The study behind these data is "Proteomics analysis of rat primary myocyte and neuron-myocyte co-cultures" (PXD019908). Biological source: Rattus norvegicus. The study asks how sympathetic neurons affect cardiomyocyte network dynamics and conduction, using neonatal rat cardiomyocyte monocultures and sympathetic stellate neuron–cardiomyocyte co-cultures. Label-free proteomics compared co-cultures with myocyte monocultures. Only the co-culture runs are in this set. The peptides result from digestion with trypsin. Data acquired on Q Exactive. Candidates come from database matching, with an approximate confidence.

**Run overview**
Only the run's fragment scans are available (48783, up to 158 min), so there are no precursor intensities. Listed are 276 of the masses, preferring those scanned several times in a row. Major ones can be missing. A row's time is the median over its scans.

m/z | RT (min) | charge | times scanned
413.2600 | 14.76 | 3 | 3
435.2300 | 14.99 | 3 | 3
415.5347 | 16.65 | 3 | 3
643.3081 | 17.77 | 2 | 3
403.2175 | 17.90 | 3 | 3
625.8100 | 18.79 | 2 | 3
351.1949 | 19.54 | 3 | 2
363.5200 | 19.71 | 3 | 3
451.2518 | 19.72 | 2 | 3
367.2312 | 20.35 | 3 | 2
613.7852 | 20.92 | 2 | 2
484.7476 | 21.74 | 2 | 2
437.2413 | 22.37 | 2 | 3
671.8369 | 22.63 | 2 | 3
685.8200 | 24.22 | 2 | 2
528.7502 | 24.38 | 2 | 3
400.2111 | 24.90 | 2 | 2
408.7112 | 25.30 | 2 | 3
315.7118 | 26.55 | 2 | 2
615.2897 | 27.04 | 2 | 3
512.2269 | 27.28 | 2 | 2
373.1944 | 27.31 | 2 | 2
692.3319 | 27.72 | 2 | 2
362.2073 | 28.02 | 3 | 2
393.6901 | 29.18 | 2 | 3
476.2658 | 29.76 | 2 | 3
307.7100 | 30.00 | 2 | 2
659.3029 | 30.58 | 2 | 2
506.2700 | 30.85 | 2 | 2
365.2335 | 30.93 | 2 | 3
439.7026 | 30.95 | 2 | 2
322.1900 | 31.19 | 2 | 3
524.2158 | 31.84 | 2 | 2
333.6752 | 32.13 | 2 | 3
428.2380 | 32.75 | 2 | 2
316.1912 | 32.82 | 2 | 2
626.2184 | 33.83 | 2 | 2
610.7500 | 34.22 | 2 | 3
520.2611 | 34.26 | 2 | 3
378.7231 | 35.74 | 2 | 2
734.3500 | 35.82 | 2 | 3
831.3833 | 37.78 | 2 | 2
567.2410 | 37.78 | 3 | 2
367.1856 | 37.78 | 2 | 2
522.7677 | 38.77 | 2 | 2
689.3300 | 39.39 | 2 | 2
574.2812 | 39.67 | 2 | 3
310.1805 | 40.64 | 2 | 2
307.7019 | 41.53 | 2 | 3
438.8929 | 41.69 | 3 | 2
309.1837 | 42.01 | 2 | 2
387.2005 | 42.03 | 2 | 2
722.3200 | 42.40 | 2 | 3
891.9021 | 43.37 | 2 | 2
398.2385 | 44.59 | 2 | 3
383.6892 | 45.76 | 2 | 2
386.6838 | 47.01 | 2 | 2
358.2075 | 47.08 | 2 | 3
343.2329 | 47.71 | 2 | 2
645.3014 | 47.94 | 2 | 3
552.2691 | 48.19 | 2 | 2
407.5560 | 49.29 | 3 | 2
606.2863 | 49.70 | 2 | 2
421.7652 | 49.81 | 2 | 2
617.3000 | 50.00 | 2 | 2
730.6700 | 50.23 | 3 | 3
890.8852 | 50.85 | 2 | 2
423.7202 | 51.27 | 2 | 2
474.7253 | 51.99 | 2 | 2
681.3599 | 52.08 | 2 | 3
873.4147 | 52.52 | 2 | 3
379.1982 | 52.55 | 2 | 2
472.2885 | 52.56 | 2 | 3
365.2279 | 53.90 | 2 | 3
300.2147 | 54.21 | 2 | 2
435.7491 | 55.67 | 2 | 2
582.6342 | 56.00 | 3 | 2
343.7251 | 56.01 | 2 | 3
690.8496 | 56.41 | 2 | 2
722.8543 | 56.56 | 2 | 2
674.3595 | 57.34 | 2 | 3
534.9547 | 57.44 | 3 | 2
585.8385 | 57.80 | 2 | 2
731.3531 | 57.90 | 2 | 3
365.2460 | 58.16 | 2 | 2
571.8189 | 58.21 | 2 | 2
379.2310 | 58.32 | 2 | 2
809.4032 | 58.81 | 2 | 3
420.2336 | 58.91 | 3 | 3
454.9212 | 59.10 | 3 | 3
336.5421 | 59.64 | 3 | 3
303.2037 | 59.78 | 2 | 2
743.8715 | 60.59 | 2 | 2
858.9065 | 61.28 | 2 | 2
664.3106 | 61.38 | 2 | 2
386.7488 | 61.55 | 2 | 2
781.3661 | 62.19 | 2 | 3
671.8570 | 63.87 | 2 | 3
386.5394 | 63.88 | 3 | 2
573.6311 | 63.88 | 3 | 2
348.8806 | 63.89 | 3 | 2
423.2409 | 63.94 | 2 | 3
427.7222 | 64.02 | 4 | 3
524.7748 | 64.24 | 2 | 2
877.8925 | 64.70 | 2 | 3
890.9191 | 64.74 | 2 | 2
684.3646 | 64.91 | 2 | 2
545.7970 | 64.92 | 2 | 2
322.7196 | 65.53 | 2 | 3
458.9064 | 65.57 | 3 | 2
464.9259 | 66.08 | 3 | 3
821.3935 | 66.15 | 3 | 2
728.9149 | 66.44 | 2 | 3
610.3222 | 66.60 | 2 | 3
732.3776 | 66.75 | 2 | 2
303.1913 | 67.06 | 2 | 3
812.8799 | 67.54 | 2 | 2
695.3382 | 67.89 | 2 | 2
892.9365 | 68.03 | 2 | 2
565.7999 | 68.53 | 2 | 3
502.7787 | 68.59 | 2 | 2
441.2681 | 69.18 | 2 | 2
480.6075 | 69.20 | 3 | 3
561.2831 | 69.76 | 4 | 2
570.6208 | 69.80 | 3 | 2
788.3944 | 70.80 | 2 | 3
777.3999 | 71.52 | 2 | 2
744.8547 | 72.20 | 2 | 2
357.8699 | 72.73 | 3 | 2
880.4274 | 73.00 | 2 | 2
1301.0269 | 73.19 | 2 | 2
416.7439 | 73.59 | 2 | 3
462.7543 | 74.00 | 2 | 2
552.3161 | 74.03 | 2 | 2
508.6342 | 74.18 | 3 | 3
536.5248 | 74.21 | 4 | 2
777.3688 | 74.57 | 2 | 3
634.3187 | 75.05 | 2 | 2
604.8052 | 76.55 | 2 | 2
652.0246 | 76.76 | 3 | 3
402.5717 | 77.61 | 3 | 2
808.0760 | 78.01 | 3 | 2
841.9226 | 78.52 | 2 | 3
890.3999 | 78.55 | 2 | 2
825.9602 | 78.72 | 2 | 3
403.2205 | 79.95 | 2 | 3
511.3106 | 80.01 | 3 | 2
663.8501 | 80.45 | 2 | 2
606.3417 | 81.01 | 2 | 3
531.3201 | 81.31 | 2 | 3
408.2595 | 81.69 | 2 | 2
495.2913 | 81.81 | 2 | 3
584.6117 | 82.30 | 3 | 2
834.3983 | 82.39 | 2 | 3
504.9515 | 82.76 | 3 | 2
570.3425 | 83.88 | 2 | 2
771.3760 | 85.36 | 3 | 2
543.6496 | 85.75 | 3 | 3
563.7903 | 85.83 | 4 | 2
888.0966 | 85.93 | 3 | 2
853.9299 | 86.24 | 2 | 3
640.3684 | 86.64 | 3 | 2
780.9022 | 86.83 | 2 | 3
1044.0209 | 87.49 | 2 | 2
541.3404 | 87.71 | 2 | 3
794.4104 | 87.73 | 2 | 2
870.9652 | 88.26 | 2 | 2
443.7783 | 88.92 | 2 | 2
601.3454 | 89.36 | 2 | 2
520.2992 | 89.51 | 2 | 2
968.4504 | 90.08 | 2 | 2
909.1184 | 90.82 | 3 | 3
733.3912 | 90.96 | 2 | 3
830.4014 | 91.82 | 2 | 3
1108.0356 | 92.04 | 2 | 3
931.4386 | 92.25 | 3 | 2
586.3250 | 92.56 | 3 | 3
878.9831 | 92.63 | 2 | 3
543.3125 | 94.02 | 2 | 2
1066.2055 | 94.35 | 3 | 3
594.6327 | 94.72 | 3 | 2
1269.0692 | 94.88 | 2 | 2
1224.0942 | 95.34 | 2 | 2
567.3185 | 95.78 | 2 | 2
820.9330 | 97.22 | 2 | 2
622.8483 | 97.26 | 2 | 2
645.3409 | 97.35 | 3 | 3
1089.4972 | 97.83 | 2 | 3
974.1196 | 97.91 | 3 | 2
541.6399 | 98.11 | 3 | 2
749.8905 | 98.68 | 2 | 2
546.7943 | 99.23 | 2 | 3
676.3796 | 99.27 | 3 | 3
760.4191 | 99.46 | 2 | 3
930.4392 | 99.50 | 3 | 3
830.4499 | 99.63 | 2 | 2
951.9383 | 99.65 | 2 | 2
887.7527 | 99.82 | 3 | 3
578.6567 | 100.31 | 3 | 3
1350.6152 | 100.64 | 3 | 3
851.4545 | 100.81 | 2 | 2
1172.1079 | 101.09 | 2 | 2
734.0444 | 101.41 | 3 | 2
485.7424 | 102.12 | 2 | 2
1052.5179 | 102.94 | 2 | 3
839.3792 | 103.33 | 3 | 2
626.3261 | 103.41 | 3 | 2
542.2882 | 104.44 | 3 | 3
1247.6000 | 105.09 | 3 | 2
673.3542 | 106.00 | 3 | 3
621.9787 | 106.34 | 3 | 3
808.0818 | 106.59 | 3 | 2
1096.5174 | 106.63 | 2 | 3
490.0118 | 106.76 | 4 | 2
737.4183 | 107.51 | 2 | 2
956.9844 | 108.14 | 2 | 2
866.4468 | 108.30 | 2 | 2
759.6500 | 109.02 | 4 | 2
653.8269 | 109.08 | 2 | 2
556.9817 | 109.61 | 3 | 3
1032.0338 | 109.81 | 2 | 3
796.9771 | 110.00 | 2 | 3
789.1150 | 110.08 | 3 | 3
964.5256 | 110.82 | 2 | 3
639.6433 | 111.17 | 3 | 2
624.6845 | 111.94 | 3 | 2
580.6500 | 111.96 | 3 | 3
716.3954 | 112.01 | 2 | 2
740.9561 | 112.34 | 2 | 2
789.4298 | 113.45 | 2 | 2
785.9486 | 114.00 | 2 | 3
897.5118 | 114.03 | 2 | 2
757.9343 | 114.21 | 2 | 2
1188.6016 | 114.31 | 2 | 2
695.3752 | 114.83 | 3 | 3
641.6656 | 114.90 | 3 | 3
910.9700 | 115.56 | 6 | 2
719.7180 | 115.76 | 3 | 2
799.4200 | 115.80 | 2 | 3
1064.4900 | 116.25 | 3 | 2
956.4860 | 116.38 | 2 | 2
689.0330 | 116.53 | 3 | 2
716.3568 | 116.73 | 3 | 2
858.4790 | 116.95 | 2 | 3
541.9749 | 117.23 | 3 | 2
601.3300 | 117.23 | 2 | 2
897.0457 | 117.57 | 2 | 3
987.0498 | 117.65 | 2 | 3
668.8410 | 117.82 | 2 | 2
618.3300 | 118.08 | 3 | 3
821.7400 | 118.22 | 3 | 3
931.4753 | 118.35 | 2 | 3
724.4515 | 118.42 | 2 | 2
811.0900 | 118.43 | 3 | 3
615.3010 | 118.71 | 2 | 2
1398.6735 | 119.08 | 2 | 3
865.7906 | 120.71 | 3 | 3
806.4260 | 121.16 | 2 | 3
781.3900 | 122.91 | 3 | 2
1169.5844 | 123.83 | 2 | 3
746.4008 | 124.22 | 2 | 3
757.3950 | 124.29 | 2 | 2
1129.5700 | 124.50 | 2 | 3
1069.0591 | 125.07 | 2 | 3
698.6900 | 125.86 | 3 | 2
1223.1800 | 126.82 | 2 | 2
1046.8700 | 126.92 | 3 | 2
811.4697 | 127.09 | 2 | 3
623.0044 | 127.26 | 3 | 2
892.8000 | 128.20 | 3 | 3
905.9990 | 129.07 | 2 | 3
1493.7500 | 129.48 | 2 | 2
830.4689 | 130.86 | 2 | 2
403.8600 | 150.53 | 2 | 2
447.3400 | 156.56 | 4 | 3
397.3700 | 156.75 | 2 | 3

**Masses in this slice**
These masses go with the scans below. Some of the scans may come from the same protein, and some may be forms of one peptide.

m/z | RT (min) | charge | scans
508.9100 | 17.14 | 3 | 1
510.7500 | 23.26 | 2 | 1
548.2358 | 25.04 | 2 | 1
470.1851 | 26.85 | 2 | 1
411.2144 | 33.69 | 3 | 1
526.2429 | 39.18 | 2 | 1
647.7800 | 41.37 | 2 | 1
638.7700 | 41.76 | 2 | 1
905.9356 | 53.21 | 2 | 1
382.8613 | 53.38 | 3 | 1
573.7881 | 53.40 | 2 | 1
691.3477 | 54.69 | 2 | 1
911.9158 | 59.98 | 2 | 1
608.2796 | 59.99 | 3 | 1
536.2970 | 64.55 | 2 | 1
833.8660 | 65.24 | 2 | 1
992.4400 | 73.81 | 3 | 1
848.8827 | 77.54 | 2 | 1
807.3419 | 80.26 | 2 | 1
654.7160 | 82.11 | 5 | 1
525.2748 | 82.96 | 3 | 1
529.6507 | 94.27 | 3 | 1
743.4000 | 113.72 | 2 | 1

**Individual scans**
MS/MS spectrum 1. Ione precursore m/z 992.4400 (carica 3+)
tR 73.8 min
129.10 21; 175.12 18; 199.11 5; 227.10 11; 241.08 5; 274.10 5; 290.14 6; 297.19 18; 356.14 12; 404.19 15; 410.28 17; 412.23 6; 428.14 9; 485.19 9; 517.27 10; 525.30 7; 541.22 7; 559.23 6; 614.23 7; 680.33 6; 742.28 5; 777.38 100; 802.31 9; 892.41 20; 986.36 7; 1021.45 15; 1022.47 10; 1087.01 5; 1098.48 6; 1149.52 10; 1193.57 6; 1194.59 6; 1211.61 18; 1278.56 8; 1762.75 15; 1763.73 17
Peak identities:
175.12 → y1 +R
290.14 → y2 +D
404.19 → y3 +N
517.27 → y4 +L
680.33 → y5 +Y
777.38 → y6 +P
892.41 → y7 +D
1021.45 → y8 +E
1149.52 → y9 +Q
1278.56 → y10 +E
1762.75 → y14
559.23 → b6
802.31 → b8 +QD
1098.48 → b11 +PAK
1211.61 → b12 +I
428.14 → b5-H2O
541.22 → b6-H2O
1193.57 → b12-H2O
199.11 → int PE-CO
227.10 → int PE
274.10 → int DGT
297.19 → int PAK
356.14 → int PEE
410.28 → int PAKI
485.19 → int PEEE
Proposed sequence: GDGTDLQDPAKIPEEEEQEDPYLNDR at M+2 (good, 95%)

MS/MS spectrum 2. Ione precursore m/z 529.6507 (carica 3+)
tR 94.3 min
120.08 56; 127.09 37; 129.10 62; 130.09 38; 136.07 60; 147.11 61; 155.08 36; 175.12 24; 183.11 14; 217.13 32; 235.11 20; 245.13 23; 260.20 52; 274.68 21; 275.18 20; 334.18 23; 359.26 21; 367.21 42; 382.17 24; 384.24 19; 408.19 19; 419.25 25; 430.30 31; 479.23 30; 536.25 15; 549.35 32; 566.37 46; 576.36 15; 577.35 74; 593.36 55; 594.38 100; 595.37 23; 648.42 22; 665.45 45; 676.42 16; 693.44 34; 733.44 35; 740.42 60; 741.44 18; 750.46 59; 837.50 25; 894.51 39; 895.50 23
Peak identities:
147.11 → y1 +K
260.20 → y2 +L
359.26 → y3 +V
430.30 → y4 +A
593.36 → y5 +Y
740.42 → y6 +F
837.50 → y7 +P
419.25 → y7 2+
894.51 → y8 +G
384.24 → b3 +QVR
594.38 → b5 +PI
693.44 → b6 +V
750.46 → b7 +G
129.10 → y1-H2O
130.09 → y1-NH3
367.21 → b3-NH3
576.36 → b5-H2O
577.35 → b5-NH3
676.42 → b6-NH3
733.44 → b7-NH3
665.45 → a6
127.09 → int GP-CO
155.08 → int GP
217.13 → int PF-CO
235.11 → int YA
245.13 → int PF
334.18 → int YAV
479.23 → int PFYA
120.08 → immonium F
136.07 → immonium Y
Proposed sequence: QVRPIVGPFYAVLK (firm, 99%)

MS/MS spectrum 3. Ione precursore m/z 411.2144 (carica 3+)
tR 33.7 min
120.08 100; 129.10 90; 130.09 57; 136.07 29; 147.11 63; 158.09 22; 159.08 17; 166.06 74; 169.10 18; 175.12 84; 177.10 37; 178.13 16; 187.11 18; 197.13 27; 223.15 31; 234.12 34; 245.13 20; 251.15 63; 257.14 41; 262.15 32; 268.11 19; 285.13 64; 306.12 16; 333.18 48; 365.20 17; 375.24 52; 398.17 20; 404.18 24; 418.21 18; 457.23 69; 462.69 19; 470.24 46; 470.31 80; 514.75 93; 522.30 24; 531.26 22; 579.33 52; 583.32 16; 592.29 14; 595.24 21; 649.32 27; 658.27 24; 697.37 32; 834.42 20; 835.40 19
Peak identities:
147.11 → y1 +K
333.18 → y3 +GE
470.24 → y4 +H
583.32 → y5 +L
697.37 → y6 +N
834.42 → y7 +H
251.15 → b2 +IH
649.32 → b5 +FHN
129.10 → y1-H2O
130.09 → y1-NH3
223.15 → a2
365.20 → int HNL
120.08 → immonium F
Proposed sequence: IHFHNLHGEK (firm, 99%)

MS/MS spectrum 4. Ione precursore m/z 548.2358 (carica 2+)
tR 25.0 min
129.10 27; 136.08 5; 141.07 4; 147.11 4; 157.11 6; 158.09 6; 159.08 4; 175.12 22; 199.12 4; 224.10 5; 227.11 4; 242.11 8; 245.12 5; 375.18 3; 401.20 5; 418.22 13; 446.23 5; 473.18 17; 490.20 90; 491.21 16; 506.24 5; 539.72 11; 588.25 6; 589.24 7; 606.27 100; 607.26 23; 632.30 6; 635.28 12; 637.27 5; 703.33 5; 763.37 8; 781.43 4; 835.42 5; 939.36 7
Peak identities:
175.12 → y1 +R
606.27 → y5
939.36 → y8 +SMD
375.18 → b3 +RSM
490.20 → b4 +D
157.11 → y1-H2O
158.09 → y1-NH3
245.12 → y2-NH3
491.21 → y4-H2O
588.25 → y5-H2O
589.24 → y5-NH3
227.11 → b2-NH3
473.18 → b4-NH3
539.72 → p-NH3 2+
Proposed sequence: RSMDPSC[+57.0215]SR (firm, 99%)

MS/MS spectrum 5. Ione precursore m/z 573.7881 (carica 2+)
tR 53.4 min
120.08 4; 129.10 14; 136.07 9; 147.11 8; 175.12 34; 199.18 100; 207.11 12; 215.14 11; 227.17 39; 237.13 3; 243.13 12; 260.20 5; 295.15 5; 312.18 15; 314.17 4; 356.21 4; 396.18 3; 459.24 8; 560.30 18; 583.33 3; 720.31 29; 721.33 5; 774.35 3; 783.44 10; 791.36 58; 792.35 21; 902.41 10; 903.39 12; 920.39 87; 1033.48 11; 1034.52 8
Peak identities:
175.12 → y1 +R
720.31 → y6
791.36 → y7 +A
396.18 → y7 2+
920.39 → y8 +E
1033.48 → y9 +L
227.17 → b2 +IL
356.21 → b3 +E
903.39 → y8-NH3
199.18 → a2
215.14 → int LE-CO
243.13 → int LE
Proposed sequence: ILEATTDNNR (firm, 98%)

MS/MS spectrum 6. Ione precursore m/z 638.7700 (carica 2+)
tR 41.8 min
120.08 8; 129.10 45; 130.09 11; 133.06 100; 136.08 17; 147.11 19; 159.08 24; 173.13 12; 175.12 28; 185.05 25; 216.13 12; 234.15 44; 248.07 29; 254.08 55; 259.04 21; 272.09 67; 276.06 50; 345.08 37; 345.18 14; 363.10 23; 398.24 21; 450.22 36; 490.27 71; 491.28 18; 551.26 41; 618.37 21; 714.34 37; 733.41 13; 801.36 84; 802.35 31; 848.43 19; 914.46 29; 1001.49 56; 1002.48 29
Peak identities:
147.11 → y1 +K
234.15 → y2 +S
450.22 → y4 +SE
551.26 → y5 +T
714.34 → y6 +Y
801.36 → y7 +S
914.46 → y8 +L
1001.49 → y9 +S
276.06 → b2 +DC[+57.0215]
363.10 → b3 +S
129.10 → y1-H2O
130.09 → y1-NH3
216.13 → y2-H2O
345.18 → y3-H2O
345.08 → b3-H2O
248.07 → a2
136.08 → immonium Y
Proposed sequence: DC[+57.0215]SLSYTSESK (firm, 99%)

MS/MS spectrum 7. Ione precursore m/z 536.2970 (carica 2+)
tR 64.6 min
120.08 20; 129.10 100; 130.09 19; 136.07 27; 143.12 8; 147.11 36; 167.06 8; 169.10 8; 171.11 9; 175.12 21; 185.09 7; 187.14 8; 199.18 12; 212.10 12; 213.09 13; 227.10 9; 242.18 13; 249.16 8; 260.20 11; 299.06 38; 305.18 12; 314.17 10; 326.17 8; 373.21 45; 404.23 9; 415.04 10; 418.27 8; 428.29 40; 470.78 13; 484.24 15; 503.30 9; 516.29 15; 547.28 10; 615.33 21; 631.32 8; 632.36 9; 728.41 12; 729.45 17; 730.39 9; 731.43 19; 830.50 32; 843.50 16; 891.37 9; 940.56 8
Peak identities:
147.11 → y1 +K
260.20 → y2 +L
428.29 → y4 +PA
729.45 → y7 +STI
843.50 → y8 +N
940.56 → y9 +P
470.78 → y9 2+
129.10 → y1-H2O
130.09 → y1-NH3
242.18 → y2-H2O
Proposed sequence: MPNSTIPALK (firm, 99%)

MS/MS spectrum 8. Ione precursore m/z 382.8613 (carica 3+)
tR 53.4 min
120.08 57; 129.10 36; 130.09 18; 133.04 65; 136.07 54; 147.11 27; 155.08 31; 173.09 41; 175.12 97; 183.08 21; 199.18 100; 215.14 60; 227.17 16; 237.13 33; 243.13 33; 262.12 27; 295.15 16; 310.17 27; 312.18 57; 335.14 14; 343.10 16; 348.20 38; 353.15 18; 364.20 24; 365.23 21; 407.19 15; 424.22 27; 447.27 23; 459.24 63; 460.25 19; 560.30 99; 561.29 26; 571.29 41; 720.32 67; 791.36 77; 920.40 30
Same neutral mass as scan 5, in a different charge state and at about the same time. Shared peaks include that scan's b2, y1, y6, y7 and y8.
Peak identities:
175.12 → y1 +R
720.32 → y6
791.36 → y7 +A
920.40 → y8 +E
227.17 → b2 +IL
199.18 → a2
Proposed sequence: ILEATTDNNR (good, 90%)

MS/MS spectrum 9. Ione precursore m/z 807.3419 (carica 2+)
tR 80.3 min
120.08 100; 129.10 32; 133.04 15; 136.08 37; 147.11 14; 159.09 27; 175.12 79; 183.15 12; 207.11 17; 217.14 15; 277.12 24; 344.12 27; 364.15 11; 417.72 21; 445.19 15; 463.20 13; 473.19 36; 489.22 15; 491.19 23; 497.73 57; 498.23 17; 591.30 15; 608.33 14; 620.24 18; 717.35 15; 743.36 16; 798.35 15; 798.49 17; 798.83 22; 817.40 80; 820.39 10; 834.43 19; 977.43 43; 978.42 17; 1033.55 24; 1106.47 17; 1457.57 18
Peak identities:
175.12 → y1 +R
608.33 → y4 +NYR
834.43 → y6 +PE
417.72 → y6 2+
497.73 → y7 2+ +C[+57.0215]
344.12 → b3 +C[+39.9949]LS
491.19 → b4 +F
620.24 → b5 +E
591.30 → y4-NH3
817.40 → y6-NH3
977.43 → y7-NH3
489.22 → y7-NH3 2+
1106.47 → y8-NH3
473.19 → b4-H2O
463.20 → a4
798.35 → p-H2O 2+
798.83 → p-NH3 2+
364.15 → int SFE
120.08 → immonium F
133.04 → immonium C(cam)
136.08 → immonium Y
Proposed sequence: C[+39.9949]LSFEC[+57.0215]PENYRR (fair, 70%)

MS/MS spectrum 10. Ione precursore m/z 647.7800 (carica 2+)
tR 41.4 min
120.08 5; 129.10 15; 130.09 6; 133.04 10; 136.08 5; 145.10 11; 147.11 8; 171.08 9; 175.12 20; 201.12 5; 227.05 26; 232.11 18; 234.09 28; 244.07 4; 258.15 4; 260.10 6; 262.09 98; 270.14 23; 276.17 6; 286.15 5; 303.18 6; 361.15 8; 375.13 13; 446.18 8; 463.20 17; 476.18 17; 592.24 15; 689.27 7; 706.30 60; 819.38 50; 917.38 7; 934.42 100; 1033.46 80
Peak identities:
175.12 → y1 +R
303.18 → y2 +Q
463.20 → y3 +C[+57.0215]
592.24 → y4 +E
706.30 → y5 +N
819.38 → y6 +I
934.42 → y7 +D
1033.46 → y8 +V
262.09 → b2 +TC[+57.0215]
361.15 → b3 +V
476.18 → b4 +D
286.15 → y2-NH3
446.18 → y3-NH3
689.27 → y5-NH3
917.38 → y7-NH3
244.07 → b2-H2O
234.09 → a2
232.11 → int C[+57.0215]V-CO
260.10 → int C[+57.0215]V
375.13 → int C[+57.0215]VD
133.04 → immonium C(cam)
Proposed sequence: TC[+57.0215]VDINEC[+57.0215]QR (firm, 99%)

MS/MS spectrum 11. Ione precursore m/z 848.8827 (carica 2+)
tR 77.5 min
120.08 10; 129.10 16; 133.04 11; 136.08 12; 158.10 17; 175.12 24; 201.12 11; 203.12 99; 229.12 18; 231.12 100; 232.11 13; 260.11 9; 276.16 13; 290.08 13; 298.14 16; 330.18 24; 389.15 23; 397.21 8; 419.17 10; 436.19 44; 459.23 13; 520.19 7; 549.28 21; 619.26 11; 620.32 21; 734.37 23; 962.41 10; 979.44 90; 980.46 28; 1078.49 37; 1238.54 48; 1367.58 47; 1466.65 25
Peak identities:
175.12 → y1 +R
276.16 → y2 +T
436.19 → y3 +C[+57.0215]
549.28 → y4 +I
620.32 → y5 +A
734.37 → y6 +N
979.44 → y8 +MN
1078.49 → y9 +V
1238.54 → y10 +C[+57.0215]
1367.58 → y11 +E
1466.65 → y12 +V
231.12 → b2 +MV
330.18 → b3 +V
459.23 → b4 +E
619.26 → b5 +C[+57.0215]
419.17 → y3-NH3
962.41 → y8-NH3
203.12 → a2
201.12 → int VE-CO
229.12 → int VE
232.11 → int C[+57.0215]V-CO
260.11 → int C[+57.0215]V
290.08 → int EC[+57.0215]
389.15 → int VEC[+57.0215]
520.19 → int EC[+57.0215]VM
133.04 → immonium C(cam)
Proposed sequence: MVVEC[+57.0215]VMNNAIC[+57.0215]TR (firm, 99%)

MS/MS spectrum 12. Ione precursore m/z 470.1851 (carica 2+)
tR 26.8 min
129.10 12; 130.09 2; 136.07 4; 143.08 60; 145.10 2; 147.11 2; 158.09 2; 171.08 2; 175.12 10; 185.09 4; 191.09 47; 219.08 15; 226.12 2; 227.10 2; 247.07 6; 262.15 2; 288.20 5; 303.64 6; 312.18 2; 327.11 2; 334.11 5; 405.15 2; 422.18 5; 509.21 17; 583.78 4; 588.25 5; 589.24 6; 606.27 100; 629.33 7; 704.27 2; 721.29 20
Relative to scan 4, this peptide measures about 156.10 Da lighter. The peaks in common include that scan's y1 and y5. Moved by the same mass: scan 4's b3 to 219.08 (b2 here), b4 to 334.11 (b3 here).
Peak identities:
175.12 → y1 +R
262.15 → y2 +S
422.18 → y3 +C[+57.0215]
509.21 → y4 +S
606.27 → y5 +P
303.64 → y5 2+
721.29 → y6 +D
219.08 → b2 +SM
334.11 → b3 +D
158.09 → y1-NH3
405.15 → y3-NH3
588.25 → y5-H2O
589.24 → y5-NH3
704.27 → y6-NH3
191.09 → a2
185.09 → int PS
247.07 → int MD
Proposed sequence: SMDPSC[+57.0215]SR (firm, 99%)

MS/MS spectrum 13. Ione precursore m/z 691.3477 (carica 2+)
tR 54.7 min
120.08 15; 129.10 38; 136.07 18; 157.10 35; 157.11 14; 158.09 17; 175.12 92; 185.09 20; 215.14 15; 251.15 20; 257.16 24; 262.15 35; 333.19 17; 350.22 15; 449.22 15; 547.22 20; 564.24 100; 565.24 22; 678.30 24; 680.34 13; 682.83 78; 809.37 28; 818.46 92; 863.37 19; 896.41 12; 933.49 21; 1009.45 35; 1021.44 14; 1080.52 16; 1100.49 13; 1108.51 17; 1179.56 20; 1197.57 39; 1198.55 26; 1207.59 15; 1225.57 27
Peak identities:
175.12 → y1 +R
818.46 → y8
933.49 → y9 +D
449.22 → b3 +RYE
564.24 → b4 +D
1009.45 → b9
1108.51 → b10 +V
1207.59 → b11 +V
157.11 → y1-H2O
158.09 → y1-NH3
257.16 → y2-NH3
547.22 → b4-NH3
1080.52 → a10
682.83 → p-NH3 2+
129.10 → int VG-CO
157.10 → int VG
136.07 → immonium Y
Proposed sequence: RYEDGMTVGVVR (firm, 99%)

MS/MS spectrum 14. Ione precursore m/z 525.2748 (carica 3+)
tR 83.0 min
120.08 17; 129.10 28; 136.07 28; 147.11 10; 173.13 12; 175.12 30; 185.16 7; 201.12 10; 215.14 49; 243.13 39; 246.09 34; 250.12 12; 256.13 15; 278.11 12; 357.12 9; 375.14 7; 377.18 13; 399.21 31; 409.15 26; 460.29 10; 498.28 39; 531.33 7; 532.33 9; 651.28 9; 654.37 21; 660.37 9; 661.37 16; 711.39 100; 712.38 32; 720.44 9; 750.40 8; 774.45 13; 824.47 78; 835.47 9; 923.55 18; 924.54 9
Peak identities:
175.12 → y1 +R
399.21 → y3 +SH
498.28 → y4 +V
654.37 → y6 +GV
711.39 → y7 +G
824.47 → y8 +L
923.55 → y9 +V
243.13 → b2 +LE
651.28 → b5 +MNY
215.14 → a2
246.09 → int MN
250.12 → int NY-CO
278.11 → int NY
377.18 → int NYV
409.15 → int MNY
136.07 → immonium Y
Proposed sequence: LEMNYVLGGVVSHR (firm, 99%)

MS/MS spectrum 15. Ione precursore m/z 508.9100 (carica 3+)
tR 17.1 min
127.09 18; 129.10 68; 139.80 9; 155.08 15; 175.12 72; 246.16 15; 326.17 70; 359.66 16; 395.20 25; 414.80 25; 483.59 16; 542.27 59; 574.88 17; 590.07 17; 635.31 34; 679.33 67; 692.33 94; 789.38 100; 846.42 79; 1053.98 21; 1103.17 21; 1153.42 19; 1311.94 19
Peak identities:
175.12 → y1 +R
246.16 → y2 +A
635.31 → y6
692.33 → y7 +G
789.38 → y8 +P
395.20 → y8 2+
846.42 → y9 +G
542.27 → b5
679.33 → b6 +H
127.09 → int GP-CO
155.08 → int GP
Proposed sequence: AREQGHGPGSSSQAR (firm, 99%)

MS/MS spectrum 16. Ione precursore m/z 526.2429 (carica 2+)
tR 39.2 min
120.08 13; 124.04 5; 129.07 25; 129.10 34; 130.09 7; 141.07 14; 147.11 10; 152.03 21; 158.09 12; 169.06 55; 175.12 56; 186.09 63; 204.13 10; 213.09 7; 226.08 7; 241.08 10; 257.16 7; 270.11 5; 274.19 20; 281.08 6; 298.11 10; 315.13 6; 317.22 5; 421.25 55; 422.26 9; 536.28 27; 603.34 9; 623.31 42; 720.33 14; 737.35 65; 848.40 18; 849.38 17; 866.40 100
Peak identities:
175.12 → y1 +R
274.19 → y2 +V
421.25 → y3 +F
536.28 → y4 +D
623.31 → y5 +S
737.35 → y6 +N
866.40 → y7 +E
186.09 → b2 +GQ
315.13 → b3 +E
257.16 → y2-NH3
720.33 → y6-NH3
848.40 → y7-H2O
849.38 → y7-NH3
169.06 → b2-NH3
298.11 → b3-NH3
158.09 → a2
120.08 → immonium F
Proposed sequence: GQENSDFVR (firm, 99%)

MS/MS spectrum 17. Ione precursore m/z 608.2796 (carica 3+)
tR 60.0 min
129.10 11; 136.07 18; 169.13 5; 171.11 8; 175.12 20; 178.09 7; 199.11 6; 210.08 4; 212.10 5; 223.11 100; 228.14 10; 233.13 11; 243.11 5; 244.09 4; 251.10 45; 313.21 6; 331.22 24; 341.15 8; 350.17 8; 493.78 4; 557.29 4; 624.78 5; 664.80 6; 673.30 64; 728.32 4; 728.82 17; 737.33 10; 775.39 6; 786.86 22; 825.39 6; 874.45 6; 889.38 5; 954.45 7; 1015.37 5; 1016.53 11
Peak identities:
175.12 → y1 +R
331.22 → y2 +R
624.78 → y9 2+
673.30 → y10 2+ +P
737.33 → y11 2+ +Q
786.86 → y12 2+ +V
251.10 → b2 +SY
350.17 → b3 +V
313.21 → y2-H2O
889.38 → y6-NH3
728.32 → y11-H2O 2+
728.82 → y11-NH3 2+
223.11 → a2
212.10 → int PN
228.14 → int VQ
244.09 → int NE
136.07 → immonium Y
Proposed sequence: SYVQPNEVC[+57.0215]NWDRR (good, 90%)

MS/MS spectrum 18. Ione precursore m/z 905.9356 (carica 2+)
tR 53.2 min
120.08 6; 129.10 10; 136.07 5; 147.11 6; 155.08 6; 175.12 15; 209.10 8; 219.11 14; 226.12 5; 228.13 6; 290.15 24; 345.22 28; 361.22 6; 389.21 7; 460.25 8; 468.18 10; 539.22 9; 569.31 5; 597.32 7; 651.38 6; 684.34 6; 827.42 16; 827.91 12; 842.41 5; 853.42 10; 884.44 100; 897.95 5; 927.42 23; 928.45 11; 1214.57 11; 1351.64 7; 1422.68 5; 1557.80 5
Peak identities:
175.12 → y1 +R
345.22 → y3 +GL
884.44 → y8
1214.57 → y11 +SQD
1422.68 → y13 +AH
219.11 → b2 +FA
290.15 → b3 +A
389.21 → b4 +V
460.25 → b5 +A
597.32 → b6 +H
684.34 → b7 +S
927.42 → b9 +QD
1351.64 → b13
361.22 → a4
569.31 → a6
209.10 → int AH
468.18 → int HSQD
120.08 → immonium F
Proposed sequence: FAAVAHSQDPPTEDGLR (firm, 99%)

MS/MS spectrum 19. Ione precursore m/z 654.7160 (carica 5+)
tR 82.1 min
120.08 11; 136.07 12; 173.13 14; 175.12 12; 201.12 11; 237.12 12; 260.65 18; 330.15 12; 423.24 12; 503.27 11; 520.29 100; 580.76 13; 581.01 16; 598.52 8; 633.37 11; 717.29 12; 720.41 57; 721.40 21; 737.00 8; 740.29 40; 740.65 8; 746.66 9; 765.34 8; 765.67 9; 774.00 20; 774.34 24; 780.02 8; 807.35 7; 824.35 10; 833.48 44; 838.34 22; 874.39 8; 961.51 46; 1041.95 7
Peak identities:
175.12 → y1 +R
423.24 → y3 +TF
520.29 → y4 +P
260.65 → y4 2+
633.37 → y5 +L
720.41 → y6 +S
833.48 → y7 +I
717.29 → b6
740.29 → b12 2+
838.34 → b14 2+ +PV
780.02 → b20 3+
503.27 → y4-NH3
1041.95 → b18-NH3 2+
173.13 → int TV-CO
201.12 → int TV
120.08 → immonium F
Proposed sequence: SC[+57.0215]RPTDEAC[+57.0215]MRDPVHTVSHTVISLPTFR (good, 90%)

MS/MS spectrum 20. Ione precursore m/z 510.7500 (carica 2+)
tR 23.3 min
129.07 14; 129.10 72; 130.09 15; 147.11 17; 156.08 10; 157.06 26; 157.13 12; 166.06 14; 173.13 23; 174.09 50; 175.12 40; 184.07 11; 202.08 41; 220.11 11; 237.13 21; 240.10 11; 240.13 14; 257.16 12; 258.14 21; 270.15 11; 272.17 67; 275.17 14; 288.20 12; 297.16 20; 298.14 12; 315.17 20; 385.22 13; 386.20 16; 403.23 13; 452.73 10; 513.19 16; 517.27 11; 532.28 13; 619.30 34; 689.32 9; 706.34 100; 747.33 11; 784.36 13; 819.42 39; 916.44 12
Peak identities:
147.11 → y1 +K
275.17 → y2 +Q
403.23 → y3 +Q
532.28 → y4 +E
619.30 → y5 +S
706.34 → y6 +S
819.42 → y7 +L
202.08 → b2 +NS
315.17 → b3 +L
129.10 → y1-H2O
130.09 → y1-NH3
257.16 → y2-H2O
258.14 → y2-NH3
385.22 → y3-H2O
386.20 → y3-NH3
689.32 → y6-NH3
184.07 → b2-H2O
297.16 → b3-H2O
298.14 → b3-NH3
174.09 → a2
Proposed sequence: NSLSSEQQK (firm, 99%)

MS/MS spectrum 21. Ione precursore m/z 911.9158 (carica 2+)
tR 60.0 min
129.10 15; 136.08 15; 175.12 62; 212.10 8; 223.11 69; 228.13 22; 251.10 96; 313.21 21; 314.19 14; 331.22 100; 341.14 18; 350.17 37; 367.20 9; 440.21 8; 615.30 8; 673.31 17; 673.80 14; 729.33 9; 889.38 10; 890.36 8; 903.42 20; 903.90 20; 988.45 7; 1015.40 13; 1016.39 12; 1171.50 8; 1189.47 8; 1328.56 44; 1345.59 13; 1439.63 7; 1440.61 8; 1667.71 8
Same neutral mass as scan 17, in a different charge state and at about the same time. Recurring here: that scan's b2, b3, y1, y2 and y10 2+.
Peak identities:
175.12 → y1 +R
331.22 → y2 +R
673.31 → y10 2+
251.10 → b2 +SY
350.17 → b3 +V
313.21 → y2-H2O
314.19 → y2-NH3
615.30 → y4-NH3
889.38 → y6-NH3
988.45 → y7-NH3
223.11 → a2
212.10 → int PN
228.13 → int VQ
440.21 → int PNEV
136.08 → immonium Y
Proposed sequence: SYVQPNEVC[+57.0215]NWDRR (good, 90%)

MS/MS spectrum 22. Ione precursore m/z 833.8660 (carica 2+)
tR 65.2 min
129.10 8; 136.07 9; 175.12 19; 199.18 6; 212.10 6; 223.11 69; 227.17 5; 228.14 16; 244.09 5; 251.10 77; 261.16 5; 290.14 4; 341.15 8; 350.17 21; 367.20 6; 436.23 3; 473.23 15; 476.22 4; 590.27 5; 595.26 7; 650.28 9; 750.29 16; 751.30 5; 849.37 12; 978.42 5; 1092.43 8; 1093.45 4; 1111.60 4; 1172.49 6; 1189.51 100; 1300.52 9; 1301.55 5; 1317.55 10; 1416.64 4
Relative to scan 17, the neutral mass is about 156.10 Da lighter. The peaks in common include that scan's b2, b3 and y1. Shifted by that mass, divided by the ion's charge: scan 17's y10 2+ to 595.26 (y9 2+ here).
Peak identities:
175.12 → y1 +R
290.14 → y2 +D
476.22 → y3 +W
590.27 → y4 +N
750.29 → y5 +C[+57.0215]
849.37 → y6 +V
978.42 → y7 +E
1092.43 → y8 +N
1189.51 → y9 +P
595.26 → y9 2+
1317.55 → y10 +Q
1416.64 → y11 +V
251.10 → b2 +SY
350.17 → b3 +V
1172.49 → y9-NH3
1300.52 → y10-NH3
650.28 → y10-H2O 2+
223.11 → a2
212.10 → int PN
228.14 → int VQ
244.09 → int NE
341.15 → int PNE
136.07 → immonium Y
Proposed sequence: SYVQPNEVC[+57.0215]NWDR (firm, 99%)

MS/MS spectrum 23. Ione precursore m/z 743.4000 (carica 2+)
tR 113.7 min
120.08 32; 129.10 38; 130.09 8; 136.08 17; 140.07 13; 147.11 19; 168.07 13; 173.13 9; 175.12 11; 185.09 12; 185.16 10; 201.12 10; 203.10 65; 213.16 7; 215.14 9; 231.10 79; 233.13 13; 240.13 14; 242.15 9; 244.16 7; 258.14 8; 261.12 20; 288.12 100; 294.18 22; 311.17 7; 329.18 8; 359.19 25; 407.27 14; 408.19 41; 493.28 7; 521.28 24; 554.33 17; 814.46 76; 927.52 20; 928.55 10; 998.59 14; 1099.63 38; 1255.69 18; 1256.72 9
Peak identities:
147.11 → y1 +K
294.18 → y2 +F
407.27 → y3 +L
554.33 → y4 +F
814.46 → y6 +PY
927.52 → y7 +L
998.59 → y8 +A
1099.63 → y9 +T
1255.69 → y11 +GV
231.10 → b2 +TE
288.12 → b3 +G
129.10 → y1-H2O
130.09 → y1-NH3
203.10 → a2
173.13 → int VT-CO
201.12 → int VT
233.13 → int PY-CO
240.13 → int GVT-H2O
258.14 → int GVT
261.12 → int PY
329.18 → int GVTA
120.08 → immonium F
136.08 → immonium Y
Proposed sequence: TEGVTALPYFLFK (firm, 99%)

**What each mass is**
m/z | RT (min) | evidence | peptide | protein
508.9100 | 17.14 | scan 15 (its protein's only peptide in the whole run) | AREQGHGPGSSSQAR | Igf2bp2 (rests on one peptide)
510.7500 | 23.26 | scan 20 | NSLSSEQQK | Lpcat3
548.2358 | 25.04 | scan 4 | RSMDPSC[+57.0215]SR | Myadm
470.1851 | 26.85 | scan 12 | SMDPSC[+57.0215]SR | Myadm
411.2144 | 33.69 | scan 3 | IHFHNLHGEK | Rdh11
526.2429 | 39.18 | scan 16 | GQENSDFVR | Fbln1
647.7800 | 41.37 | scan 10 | TC[+57.0215]VDINEC[+57.0215]QR | Fbln1
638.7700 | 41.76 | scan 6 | DC[+57.0215]SLSYTSESK | Fbln1
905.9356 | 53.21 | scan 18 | FAAVAHSQDPPTEDGLR | Mfsd10
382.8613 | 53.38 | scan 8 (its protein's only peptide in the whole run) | ILEATTDNNR | Krt13 (or a close relative) (rests on one peptide)
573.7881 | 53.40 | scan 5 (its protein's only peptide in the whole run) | ILEATTDNNR | Krt13 (or a close relative) (rests on one peptide)
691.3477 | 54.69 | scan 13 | RYEDGMTVGVVR | Fbln1
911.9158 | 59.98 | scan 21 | SYVQPNEVC[+57.0215]NWDRR | Myadm
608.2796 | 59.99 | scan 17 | SYVQPNEVC[+57.0215]NWDRR | Myadm
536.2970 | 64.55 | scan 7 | MPNSTIPALK | Lpcat3
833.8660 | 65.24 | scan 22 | SYVQPNEVC[+57.0215]NWDR | Myadm
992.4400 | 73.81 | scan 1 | GDGTDLQDPAKIPEEEEQEDPYLNDR at M+2 | Fbln1
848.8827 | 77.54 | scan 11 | MVVEC[+57.0215]VMNNAIC[+57.0215]TR | Fabp5
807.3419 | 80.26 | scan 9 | C[+39.9949]LSFEC[+57.0215]PENYRR (uncertain) | Fbln1, if the peptide is right
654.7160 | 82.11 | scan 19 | SC[+57.0215]RPTDEAC[+57.0215]MRDPVHTVSHTVISLPTFR | Fbln1
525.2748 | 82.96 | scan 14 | LEMNYVLGGVVSHR | Fbln1
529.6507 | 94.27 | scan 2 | QVRPIVGPFYAVLK | Fbln1
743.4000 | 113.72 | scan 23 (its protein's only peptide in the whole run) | TEGVTALPYFLFK | Atg7 (rests on one peptide)

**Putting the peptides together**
- Scans 1, 2, 6, 10, 13, 14, 16 and 19: 8 peptides of Fibulin-1 (Fbln1, D3ZQ25). These scans cover residues 49-59, 147-181, 398-407, 582-609 and 652-691 of its 705 residues. Scan 9 may belong here too.
- Scans 4, 12, 17, 21 and 22: 4 peptides of Myeloid-associated differentiation marker (Myadm, Q6VBQ5). These scans cover residues 267-289 of its 318 residues.
- Scans 7 and 20: 2 peptides of Lysophospholipid acyltransferase 5 (Lpcat3, Q5FVN0). These scans cover residues 167-175 and 223-232 of its 487 residues.